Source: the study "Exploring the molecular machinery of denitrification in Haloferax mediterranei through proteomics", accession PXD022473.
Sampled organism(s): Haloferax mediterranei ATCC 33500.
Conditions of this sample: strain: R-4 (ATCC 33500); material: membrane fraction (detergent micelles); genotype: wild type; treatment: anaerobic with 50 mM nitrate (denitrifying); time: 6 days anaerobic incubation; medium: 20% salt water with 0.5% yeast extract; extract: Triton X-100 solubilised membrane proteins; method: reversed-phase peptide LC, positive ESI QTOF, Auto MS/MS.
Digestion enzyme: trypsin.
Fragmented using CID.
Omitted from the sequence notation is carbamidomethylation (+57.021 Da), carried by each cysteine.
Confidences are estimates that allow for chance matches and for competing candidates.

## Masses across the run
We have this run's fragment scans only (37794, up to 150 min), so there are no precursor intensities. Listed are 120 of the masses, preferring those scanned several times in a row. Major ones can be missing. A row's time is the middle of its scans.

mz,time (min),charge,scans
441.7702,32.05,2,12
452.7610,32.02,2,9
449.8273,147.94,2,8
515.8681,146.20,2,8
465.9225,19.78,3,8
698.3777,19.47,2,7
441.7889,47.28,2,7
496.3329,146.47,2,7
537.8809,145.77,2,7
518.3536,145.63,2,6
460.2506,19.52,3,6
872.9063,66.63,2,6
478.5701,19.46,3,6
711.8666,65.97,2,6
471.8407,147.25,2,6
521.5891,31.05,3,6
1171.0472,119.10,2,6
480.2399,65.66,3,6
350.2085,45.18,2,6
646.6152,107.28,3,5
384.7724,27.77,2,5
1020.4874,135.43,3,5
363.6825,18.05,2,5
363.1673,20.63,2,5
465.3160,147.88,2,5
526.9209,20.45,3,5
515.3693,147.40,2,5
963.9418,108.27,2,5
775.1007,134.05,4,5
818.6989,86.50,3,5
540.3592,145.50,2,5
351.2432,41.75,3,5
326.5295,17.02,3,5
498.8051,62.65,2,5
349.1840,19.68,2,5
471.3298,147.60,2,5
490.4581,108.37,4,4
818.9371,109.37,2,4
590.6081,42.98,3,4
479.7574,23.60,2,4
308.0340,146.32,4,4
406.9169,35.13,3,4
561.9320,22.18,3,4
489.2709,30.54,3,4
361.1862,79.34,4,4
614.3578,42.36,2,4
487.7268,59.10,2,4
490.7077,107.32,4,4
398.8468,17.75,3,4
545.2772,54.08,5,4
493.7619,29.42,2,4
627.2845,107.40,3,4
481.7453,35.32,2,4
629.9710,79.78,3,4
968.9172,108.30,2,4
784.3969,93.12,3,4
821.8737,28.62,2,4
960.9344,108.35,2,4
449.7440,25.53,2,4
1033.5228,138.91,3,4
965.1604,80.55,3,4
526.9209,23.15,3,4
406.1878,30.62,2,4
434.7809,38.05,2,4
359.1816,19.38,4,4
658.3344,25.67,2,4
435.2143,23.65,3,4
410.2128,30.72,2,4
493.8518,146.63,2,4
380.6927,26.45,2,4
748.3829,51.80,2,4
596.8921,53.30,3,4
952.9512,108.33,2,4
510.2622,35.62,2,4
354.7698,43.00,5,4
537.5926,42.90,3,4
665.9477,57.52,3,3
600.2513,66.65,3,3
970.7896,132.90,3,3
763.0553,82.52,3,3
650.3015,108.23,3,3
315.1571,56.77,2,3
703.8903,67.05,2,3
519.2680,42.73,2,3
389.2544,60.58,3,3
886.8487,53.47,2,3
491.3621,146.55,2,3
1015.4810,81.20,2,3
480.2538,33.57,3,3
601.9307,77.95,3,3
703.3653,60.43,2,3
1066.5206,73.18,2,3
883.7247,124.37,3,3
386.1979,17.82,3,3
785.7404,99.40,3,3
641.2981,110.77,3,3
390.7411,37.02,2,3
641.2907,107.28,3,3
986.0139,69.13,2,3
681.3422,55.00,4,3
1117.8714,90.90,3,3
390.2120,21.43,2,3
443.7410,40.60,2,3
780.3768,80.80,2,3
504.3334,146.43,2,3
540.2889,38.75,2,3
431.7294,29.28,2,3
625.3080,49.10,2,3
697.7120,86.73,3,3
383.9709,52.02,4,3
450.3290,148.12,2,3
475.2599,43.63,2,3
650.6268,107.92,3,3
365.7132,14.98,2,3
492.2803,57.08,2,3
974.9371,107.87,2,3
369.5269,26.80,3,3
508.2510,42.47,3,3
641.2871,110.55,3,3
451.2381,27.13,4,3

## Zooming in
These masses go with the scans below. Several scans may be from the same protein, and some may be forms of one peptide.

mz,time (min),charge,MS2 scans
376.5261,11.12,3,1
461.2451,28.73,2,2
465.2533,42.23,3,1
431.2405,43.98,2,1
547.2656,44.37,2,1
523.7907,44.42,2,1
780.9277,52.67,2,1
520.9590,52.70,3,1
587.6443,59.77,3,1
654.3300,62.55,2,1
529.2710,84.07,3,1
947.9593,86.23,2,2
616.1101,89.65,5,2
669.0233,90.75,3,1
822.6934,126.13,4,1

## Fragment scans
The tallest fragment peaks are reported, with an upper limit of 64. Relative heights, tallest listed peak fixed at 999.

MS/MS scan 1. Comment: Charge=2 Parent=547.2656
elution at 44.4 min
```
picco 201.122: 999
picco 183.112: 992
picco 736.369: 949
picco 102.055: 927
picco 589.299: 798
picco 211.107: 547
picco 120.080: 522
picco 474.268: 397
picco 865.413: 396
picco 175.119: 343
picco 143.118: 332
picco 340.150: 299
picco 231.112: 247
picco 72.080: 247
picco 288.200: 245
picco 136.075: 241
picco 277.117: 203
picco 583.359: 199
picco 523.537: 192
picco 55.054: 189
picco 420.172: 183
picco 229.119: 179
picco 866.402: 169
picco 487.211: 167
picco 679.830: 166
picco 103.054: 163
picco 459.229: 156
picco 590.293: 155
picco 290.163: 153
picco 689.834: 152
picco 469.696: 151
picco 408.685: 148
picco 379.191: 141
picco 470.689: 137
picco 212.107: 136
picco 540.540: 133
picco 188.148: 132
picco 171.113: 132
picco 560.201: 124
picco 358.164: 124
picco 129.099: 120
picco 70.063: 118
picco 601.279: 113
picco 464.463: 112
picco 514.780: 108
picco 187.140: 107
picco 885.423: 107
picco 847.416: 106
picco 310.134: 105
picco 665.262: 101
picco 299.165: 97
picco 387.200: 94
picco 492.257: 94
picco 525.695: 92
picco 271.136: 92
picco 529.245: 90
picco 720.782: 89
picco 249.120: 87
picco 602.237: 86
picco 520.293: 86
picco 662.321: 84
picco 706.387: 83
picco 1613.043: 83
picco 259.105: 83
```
Assigned peaks: 175.119: y1 +R | 288.200: y2 +I | 474.268: y4 +GE | 589.299: y5 +D | 736.369: y6 +F | 865.413: y7 +E | 229.119: b2 +EV | 358.164: b3 +E | 211.107: b2-H2O | 340.150: b3-H2O | 487.211: b4-H2O | 602.237: b5-H2O | 102.055: a1 | 201.122: a2 | 72.080: imm V | 120.080: imm F
Candidates, best first:
#1 EVEFDGEIR - confident, 99%
Source protein: 2,3-bisphosphoglycerate-independent phosphoglycerate mutase (gpm, I3R7K1)

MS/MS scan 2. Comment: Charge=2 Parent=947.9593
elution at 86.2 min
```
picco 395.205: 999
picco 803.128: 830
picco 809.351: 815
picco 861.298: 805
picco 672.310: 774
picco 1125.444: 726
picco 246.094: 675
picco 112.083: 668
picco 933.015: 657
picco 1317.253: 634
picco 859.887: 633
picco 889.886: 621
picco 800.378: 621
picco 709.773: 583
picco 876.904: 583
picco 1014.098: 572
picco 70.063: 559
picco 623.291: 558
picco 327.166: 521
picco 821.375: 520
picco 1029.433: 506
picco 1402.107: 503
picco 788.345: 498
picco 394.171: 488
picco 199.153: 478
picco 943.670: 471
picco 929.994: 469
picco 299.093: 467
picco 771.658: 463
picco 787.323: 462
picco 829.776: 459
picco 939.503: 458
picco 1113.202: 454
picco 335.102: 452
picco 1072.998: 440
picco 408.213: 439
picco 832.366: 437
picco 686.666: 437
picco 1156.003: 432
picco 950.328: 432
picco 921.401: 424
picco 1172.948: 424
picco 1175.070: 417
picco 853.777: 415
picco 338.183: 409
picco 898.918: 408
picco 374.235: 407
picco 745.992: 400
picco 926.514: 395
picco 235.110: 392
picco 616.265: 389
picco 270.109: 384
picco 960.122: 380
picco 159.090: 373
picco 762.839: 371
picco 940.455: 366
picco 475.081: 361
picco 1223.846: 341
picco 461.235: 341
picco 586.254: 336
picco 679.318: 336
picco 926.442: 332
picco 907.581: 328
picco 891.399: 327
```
Assigned peaks: nothing assigned
Candidates, best first: not identified

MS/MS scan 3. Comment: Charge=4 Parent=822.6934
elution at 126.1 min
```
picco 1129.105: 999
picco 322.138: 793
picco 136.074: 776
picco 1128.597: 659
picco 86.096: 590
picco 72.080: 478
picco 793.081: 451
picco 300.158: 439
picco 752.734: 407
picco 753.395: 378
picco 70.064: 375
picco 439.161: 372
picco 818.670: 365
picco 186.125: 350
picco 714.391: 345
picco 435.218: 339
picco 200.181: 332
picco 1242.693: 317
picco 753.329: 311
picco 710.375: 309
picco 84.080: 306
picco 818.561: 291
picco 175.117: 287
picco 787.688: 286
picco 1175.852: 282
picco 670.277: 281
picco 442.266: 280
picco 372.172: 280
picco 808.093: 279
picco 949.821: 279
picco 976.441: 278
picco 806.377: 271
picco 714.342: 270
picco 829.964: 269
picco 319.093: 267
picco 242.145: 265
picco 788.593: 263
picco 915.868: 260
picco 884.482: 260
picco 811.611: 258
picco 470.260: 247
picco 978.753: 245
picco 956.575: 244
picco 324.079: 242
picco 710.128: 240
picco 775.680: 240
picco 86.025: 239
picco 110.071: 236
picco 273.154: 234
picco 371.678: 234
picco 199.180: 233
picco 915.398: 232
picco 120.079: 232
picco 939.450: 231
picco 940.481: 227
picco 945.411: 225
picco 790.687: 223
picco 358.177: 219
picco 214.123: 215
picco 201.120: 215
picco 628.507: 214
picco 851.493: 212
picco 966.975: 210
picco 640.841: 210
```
Assigned peaks: 175.117: y1 +R | 1128.597: y21++ | 752.734: y21+++ | 322.138: b3 +TGY | 435.218: b4 +I | 806.377: b8 | 1242.693: b12 | 70.064: imm P | 72.080: imm V | 86.096: imm L/I | 110.071: imm H | 136.074: imm Y | 1129.105: y21++ M+1
Candidates, best first:
#1 TGYIQGGELLPLDETSLAAHELLHAVDVVAR - possible, 60%
Source protein: Hydrogenase maturation nickel metallochaperone HypA (HFX_2860, I3R8H0), if the peptide is right

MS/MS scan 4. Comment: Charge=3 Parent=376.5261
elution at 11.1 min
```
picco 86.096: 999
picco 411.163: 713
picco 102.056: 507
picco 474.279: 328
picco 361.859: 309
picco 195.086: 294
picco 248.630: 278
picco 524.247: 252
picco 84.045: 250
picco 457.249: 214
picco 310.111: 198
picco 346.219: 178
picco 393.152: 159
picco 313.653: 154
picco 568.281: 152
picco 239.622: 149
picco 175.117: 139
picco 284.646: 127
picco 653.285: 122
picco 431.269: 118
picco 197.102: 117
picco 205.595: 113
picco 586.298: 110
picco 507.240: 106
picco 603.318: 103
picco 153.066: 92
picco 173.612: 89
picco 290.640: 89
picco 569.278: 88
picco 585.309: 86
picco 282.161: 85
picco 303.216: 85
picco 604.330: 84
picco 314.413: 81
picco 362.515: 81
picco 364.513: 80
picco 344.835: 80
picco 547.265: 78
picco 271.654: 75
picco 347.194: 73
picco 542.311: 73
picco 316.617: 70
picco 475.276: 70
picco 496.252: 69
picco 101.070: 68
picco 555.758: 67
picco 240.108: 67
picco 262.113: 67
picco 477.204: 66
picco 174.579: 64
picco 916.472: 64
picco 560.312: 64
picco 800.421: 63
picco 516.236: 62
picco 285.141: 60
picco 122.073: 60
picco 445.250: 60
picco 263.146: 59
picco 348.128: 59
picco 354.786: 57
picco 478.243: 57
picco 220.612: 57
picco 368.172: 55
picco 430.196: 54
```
Assigned peaks: nothing assigned
Candidates, best first: not identified

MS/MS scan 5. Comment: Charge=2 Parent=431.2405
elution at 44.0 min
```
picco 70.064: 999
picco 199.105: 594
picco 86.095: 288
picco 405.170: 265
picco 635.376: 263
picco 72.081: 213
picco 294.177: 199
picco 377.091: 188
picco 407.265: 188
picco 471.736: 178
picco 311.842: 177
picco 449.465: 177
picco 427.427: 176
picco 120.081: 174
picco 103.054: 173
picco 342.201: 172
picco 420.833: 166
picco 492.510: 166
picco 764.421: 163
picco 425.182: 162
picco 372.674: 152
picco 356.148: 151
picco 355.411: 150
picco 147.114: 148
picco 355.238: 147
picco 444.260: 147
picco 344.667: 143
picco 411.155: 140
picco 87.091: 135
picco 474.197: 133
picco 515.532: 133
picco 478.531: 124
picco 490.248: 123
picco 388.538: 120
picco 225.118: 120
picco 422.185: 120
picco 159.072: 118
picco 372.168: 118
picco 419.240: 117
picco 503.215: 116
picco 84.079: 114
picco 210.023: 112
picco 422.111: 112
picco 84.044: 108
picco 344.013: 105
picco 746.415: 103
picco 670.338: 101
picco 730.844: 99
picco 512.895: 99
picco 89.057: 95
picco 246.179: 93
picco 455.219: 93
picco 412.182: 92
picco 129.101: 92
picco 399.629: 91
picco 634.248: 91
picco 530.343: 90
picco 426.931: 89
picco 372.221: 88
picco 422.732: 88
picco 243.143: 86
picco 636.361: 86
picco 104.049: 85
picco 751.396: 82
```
Assigned peaks: 147.114: y1 +K | 294.177: y2 +F | 407.265: y3 +L | 635.376: y5 +EV | 764.421: y6 +E | 356.148: b3 +PEE | 455.219: b4 +V | 129.101: y1-H2O | 746.415: y6-H2O | 199.105: a2 | 422.732: precursor-NH3++ | 342.201: int. EVL | 70.064: imm P | 72.081: imm V | 84.044: imm E-H2O | 86.095: imm L/I | 120.081: imm F
Candidates, best first:
#1 PEEVLFK - confident, 99%
Source protein: Amphi-Trp domain-containing protein (HFX_2334, I3R711)

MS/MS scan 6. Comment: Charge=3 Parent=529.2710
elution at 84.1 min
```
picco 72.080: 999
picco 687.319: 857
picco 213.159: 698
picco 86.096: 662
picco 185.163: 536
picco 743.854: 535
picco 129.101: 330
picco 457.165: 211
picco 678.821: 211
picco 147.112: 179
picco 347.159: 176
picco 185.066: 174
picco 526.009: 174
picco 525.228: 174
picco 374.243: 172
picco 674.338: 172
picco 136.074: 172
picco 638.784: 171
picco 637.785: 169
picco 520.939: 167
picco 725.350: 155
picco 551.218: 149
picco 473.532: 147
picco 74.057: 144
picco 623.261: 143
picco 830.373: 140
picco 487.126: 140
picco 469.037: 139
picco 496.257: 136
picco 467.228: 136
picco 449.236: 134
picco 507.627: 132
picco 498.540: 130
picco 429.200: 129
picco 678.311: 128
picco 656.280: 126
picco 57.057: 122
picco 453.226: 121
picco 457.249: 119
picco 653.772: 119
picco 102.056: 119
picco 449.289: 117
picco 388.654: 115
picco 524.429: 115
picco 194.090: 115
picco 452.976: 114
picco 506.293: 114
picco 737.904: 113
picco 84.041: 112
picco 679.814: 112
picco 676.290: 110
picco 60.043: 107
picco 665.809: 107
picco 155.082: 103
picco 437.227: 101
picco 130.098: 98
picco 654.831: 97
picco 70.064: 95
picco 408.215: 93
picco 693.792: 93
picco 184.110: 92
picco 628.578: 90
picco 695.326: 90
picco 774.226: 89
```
Assigned peaks: nothing assigned
Candidates, best first: unknown

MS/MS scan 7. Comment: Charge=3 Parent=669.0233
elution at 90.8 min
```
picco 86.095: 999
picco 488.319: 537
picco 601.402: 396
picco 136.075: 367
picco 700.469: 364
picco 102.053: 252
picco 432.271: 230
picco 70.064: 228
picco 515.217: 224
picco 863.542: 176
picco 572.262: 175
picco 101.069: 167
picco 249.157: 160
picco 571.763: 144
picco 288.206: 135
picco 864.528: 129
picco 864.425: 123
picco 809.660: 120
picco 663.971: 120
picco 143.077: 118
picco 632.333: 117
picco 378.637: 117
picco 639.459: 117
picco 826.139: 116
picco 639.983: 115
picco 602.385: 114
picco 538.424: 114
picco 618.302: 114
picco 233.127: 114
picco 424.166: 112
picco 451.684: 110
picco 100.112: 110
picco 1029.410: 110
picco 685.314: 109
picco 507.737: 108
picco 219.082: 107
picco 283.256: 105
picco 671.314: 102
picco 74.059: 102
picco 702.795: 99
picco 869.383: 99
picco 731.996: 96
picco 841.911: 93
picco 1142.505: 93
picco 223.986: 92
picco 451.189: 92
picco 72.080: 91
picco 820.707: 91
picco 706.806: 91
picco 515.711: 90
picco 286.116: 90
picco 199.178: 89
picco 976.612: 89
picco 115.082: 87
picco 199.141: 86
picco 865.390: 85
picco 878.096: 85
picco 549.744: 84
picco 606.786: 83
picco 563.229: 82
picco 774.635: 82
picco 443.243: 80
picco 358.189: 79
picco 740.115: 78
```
Assigned peaks: 288.206: y2 +LR | 488.319: y4 +SL | 601.402: y5 +L | 700.469: y6 +V | 863.542: y7 +Y | 432.271: y7++ | 976.612: y8 +L | 358.189: b3 +SNR | 451.189: b8++ | 1029.410: b9 +Q | 515.217: b9++ | 1142.505: b10 +L | 571.763: b10++ | 70.064: imm P | 72.080: imm V | 86.095: imm L/I | 102.053: imm E | 136.075: imm Y | 572.262: b10++ M+1
Candidates, best first:
#1 SNRPSDDEQLYVLSLLR - confident, 99%
Source protein: Hydrogenase maturation nickel metallochaperone HypA (HFX_2860, I3R8H0)

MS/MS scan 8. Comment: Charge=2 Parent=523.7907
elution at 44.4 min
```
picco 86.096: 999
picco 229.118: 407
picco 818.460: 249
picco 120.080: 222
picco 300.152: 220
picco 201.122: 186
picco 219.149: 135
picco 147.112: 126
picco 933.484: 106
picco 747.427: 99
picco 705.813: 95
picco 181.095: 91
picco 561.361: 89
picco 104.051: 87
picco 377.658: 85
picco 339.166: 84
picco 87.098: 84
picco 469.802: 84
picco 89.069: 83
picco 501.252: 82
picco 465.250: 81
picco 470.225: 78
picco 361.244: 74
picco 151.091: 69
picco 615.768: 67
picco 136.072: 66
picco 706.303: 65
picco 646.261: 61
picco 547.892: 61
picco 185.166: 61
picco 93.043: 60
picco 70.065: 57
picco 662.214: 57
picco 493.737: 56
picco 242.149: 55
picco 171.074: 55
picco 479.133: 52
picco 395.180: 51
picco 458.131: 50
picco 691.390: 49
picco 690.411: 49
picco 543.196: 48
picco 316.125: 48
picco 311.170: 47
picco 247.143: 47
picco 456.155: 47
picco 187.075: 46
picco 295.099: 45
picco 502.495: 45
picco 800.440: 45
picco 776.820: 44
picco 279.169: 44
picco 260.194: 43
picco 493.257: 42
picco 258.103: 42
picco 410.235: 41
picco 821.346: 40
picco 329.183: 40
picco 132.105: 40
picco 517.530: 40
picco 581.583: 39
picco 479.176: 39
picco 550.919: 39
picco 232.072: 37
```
Assigned peaks: 147.112: y1 +K | 260.194: y2 +L | 361.244: y3 +T | 561.361: y5 +SI | 690.411: y6 +E | 747.427: y7 +G | 818.460: y8 +A | 933.484: y9 +D | 229.118: b2 +LD | 300.152: b3 +A | 800.440: y8-H2O | 339.166: b4-H2O | 201.122: a2 | 86.096: imm L/I | 87.098: imm L/I M+1
Candidates, best first:
#1 LDAGESITLK - confident, 99%
Source protein: Amphi-Trp domain-containing protein (HFX_2334, I3R711)

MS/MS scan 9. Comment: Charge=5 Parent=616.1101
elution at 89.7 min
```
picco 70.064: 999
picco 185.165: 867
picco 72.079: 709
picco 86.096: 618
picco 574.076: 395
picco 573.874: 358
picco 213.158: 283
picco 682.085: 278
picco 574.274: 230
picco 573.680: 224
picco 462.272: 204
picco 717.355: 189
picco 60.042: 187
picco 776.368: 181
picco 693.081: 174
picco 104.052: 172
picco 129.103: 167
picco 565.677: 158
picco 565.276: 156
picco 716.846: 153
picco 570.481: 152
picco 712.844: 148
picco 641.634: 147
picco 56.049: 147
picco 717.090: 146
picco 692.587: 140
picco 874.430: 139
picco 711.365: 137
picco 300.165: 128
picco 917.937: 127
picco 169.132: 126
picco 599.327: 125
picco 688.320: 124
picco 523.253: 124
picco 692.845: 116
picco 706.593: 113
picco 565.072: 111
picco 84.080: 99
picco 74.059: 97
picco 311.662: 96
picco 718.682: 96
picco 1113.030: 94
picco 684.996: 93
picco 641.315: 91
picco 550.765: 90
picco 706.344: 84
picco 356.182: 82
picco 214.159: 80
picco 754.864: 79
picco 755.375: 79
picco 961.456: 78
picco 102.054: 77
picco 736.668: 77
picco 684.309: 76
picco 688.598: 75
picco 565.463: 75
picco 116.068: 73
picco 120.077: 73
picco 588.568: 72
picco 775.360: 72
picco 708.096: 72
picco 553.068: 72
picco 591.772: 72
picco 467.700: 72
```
Assigned peaks: nothing assigned
Candidates, best first: no confident match

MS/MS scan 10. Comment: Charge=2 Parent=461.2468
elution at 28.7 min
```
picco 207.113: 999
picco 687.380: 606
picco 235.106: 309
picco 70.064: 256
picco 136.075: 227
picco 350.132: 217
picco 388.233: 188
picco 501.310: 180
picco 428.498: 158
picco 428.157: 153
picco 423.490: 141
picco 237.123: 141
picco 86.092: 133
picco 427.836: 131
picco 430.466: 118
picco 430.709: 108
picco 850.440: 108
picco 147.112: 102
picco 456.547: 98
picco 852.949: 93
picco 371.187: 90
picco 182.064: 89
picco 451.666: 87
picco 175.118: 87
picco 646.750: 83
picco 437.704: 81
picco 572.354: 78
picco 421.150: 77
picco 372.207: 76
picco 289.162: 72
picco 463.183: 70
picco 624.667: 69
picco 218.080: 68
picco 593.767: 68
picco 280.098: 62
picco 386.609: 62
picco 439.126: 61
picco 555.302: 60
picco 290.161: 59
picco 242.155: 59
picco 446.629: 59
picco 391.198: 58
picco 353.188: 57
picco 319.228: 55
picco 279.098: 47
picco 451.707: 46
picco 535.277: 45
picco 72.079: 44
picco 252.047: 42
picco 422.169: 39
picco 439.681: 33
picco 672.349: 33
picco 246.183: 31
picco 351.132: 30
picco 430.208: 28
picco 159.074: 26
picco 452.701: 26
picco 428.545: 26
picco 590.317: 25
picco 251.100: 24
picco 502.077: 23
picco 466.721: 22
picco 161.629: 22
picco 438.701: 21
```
Assigned peaks: 175.118: y1 +R | 289.162: y2 +N | 388.233: y3 +V | 501.310: y4 +I | 572.354: y5 +A | 687.380: y6 +D | 850.440: y7 +Y | 235.106: b2 +AY | 350.132: b3 +D | 207.113: a2 | 251.100: int. YD-CO | 279.098: int. YD | 72.079: imm V | 136.075: imm Y
Candidates, best first:
#1 AYDAIVNR - confident, 99%
Source protein: 2,3-bisphosphoglycerate-independent phosphoglycerate mutase (gpm, I3R7K1)

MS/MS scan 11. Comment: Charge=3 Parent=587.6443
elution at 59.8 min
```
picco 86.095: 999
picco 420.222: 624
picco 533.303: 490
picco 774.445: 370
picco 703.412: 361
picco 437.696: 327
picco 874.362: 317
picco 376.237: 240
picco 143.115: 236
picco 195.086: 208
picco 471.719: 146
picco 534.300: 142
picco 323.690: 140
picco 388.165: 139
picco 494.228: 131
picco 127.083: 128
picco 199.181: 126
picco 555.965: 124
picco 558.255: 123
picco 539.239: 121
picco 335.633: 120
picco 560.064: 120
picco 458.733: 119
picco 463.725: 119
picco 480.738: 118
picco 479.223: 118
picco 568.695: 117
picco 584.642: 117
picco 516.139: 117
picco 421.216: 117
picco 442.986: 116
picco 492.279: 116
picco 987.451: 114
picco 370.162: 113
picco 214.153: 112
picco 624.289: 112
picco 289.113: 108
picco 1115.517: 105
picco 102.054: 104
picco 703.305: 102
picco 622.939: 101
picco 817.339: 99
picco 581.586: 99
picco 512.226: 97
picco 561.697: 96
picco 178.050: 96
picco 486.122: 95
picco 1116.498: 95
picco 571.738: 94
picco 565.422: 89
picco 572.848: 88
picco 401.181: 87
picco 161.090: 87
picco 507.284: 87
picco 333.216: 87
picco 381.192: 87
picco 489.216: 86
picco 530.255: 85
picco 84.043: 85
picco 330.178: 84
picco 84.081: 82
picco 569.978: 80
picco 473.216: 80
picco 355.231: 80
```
Assigned peaks: nothing assigned
Candidates, best first: no confident match

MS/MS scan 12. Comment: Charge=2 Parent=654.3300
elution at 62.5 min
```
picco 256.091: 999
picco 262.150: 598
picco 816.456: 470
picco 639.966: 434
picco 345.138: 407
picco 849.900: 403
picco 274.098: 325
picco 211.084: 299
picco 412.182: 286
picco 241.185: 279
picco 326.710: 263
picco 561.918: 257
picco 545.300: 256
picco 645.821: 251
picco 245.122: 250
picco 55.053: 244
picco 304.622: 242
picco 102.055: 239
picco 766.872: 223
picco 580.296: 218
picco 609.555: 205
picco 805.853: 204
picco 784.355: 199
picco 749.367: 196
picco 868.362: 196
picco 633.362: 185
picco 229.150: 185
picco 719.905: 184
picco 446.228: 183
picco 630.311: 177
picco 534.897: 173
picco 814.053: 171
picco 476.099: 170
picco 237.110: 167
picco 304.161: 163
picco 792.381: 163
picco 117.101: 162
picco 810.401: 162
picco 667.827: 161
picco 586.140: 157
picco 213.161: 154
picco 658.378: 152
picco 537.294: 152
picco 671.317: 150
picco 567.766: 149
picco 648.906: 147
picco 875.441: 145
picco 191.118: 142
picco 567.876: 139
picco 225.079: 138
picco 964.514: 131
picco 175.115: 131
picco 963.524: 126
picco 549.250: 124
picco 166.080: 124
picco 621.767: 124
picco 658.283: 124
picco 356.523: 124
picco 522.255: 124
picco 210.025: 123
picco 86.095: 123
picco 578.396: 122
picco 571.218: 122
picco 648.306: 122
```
Assigned peaks: 175.115: y1 +R | 446.228: y4 +VDG | 545.300: y5 +V | 658.378: y6 +L | 816.456: y8 +GT | 963.524: y9 +F | 274.098: b3 +DTG | 345.138: b4 +A | 537.294: y11-H2O++ | 256.091: b3-H2O | 645.821: precursor-NH3++ | 86.095: imm L/I
Candidates, best first:
#1 DTGAFGTLVVDGR - probable, 90%
Source protein: 2,3-bisphosphoglycerate-independent phosphoglycerate mutase (gpm, I3R7K1)

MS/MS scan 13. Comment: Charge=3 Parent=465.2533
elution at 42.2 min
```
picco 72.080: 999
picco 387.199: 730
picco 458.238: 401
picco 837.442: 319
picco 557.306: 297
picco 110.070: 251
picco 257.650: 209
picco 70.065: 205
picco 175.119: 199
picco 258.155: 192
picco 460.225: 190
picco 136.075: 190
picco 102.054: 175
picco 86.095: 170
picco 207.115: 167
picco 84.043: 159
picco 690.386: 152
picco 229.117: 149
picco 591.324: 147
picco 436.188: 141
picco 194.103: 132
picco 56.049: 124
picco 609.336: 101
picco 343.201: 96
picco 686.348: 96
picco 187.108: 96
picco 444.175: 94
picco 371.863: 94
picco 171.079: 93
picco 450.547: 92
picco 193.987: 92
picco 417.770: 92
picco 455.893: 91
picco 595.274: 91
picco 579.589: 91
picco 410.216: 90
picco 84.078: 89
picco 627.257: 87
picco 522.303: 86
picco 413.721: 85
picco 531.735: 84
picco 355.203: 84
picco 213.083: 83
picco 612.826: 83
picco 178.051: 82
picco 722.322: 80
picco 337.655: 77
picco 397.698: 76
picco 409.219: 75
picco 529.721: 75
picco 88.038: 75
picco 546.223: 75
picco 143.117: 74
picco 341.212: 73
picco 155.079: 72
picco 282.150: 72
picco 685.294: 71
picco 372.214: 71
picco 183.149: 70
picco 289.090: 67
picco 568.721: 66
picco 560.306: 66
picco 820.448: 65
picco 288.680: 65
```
Assigned peaks: 175.119: y1 +R | 387.199: y3 +PD | 194.103: y3++ | 458.238: y4 +A | 557.306: y5 +V | 686.348: y6 +E | 409.219: b4 | 522.303: b5 +L | 609.336: b6 +S | 837.442: b8 +VE | 591.324: b6-H2O | 143.117: a2 | 187.108: int. SV | 229.117: int. VE | 70.065: imm P | 72.080: imm V | 84.043: imm E-H2O | 86.095: imm L/I | 102.054: imm E | 110.070: imm H
Candidates, best first:
#1 AVHTLSVEVAPDR - confident, 99%
Source protein: DUF541 domain-containing protein (HFX_2019, I3R651)

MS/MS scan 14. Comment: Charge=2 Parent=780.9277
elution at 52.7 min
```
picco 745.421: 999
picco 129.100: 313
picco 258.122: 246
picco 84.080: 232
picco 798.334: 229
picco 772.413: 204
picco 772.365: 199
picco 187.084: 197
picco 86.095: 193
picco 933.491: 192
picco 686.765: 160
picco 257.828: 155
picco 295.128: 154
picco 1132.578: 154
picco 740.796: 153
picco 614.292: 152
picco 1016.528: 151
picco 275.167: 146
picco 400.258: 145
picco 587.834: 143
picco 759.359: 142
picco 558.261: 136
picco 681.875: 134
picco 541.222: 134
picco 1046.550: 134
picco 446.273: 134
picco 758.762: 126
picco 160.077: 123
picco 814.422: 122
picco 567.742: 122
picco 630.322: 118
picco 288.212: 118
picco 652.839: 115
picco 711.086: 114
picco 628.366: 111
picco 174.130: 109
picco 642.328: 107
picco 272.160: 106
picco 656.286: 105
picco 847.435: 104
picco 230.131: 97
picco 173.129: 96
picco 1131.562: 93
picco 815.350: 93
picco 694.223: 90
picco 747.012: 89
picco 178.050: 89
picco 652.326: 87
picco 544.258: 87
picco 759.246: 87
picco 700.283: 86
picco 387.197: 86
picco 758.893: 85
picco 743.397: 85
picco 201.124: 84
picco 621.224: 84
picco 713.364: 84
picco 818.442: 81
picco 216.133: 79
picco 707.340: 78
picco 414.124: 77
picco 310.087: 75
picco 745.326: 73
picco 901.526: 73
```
Against scan 8, this peptide measures about 514.27 Da heavier. The peaks in common include scan 8's y9. Moved by the same mass: scan 8's b2 to 743.397 (b7 here), b3 to 814.422 (b8 here).
Assigned peaks: 933.491: y9 | 587.834: y11++ +KL | 201.124: b2 +TV | 272.160: b3 +A | 628.366: b6 +DKL | 743.397: b7 +D | 814.422: b8 +A | 544.258: b11++ +GES | 642.328: b13-H2O++ | 173.129: a2 | 772.413: precursor-NH3++ | 84.080: imm K-NH3 | 86.095: imm L/I
Candidates, best first:
#1 TVADKLDAGESITLK - confident, 99%
Source protein: Amphi-Trp domain-containing protein (HFX_2334, I3R711)

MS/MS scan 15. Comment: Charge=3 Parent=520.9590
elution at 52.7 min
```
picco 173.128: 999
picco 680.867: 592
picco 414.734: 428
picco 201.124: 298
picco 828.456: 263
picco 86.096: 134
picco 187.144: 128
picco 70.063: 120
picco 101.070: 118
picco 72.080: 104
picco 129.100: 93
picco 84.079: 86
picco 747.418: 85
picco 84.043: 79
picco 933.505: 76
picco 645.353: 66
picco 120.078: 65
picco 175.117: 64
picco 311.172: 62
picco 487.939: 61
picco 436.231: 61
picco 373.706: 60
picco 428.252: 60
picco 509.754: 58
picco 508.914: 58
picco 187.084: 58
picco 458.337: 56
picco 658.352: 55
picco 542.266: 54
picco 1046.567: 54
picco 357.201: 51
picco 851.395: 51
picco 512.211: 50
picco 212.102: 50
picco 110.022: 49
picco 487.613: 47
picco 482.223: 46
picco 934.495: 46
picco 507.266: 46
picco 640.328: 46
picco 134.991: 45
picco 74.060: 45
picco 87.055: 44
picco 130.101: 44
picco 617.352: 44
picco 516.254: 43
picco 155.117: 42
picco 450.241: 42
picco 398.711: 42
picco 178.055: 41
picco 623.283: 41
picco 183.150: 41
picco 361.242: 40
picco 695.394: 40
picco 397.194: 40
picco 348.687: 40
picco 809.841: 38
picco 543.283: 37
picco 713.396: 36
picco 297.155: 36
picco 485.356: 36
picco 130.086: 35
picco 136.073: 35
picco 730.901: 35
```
Compared with scan 8, the neutral mass is about 514.29 Da heavier. Shared peaks include scan 8's y3, y7 and y9.
Assigned peaks: 74.060: y1++ +K | 361.242: y3 +TL | 747.418: y7 | 933.505: y9 +DA | 1046.567: y10 +L | 645.353: y12++ +DK | 680.867: y13++ +A | 201.124: b2 +TV | 436.231: b9++ | 129.100: y1-H2O | 130.086: y1-NH3 | 398.711: b8-H2O++ | 173.128: a2 | 428.252: int. ADKL | 72.080: imm V | 84.043: imm E-H2O | 86.096: imm L/I
Candidates, best first:
#1 TVADKLDAGESITLK - confident, 99%
Source protein: Amphi-Trp domain-containing protein (HFX_2334, I3R711)

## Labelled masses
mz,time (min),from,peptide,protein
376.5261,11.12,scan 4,unassigned,-
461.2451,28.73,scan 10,AYDAIVNR,gpm
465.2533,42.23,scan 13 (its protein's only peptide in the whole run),AVHTLSVEVAPDR,DUF541 domain-containing protein (I3R651) (rests on one peptide)
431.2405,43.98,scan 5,PEEVLFK,Amphi-Trp domain-containing protein (I3R711)
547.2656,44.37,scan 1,EVEFDGEIR,gpm
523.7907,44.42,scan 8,LDAGESITLK,Amphi-Trp domain-containing protein (I3R711)
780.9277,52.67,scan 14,TVADKLDAGESITLK,Amphi-Trp domain-containing protein (I3R711)
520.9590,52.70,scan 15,TVADKLDAGESITLK,Amphi-Trp domain-containing protein (I3R711)
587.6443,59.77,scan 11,unassigned,-
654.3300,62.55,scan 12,DTGAFGTLVVDGR,gpm
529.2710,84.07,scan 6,unassigned,-
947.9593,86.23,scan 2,unassigned,-
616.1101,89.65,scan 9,unassigned,-
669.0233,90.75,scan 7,SNRPSDDEQLYVLSLLR,Hydrogenase maturation nickel metallochaperone HypA (I3R8H0)
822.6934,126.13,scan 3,TGYIQGGELLPLDETSLAAHELLHAVDVVAR (uncertain),"Hydrogenase maturation nickel metallochaperone HypA (I3R8H0), if the peptide is right"

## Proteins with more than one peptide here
- Scans 1, 10 and 12: 3 peptides of 2,3-bisphosphoglycerate-independent phosphoglycerate mutase (gpm, I3R7K1). These scans cover residues 35-47, 197-204 and 339-347 of its 532 residues.
- Scans 5, 8, 14 and 15: 3 peptides of Amphi-Trp domain-containing protein (HFX_2334, I3R711). These scans cover residues 2-8 and 24-38 of its 94 residues.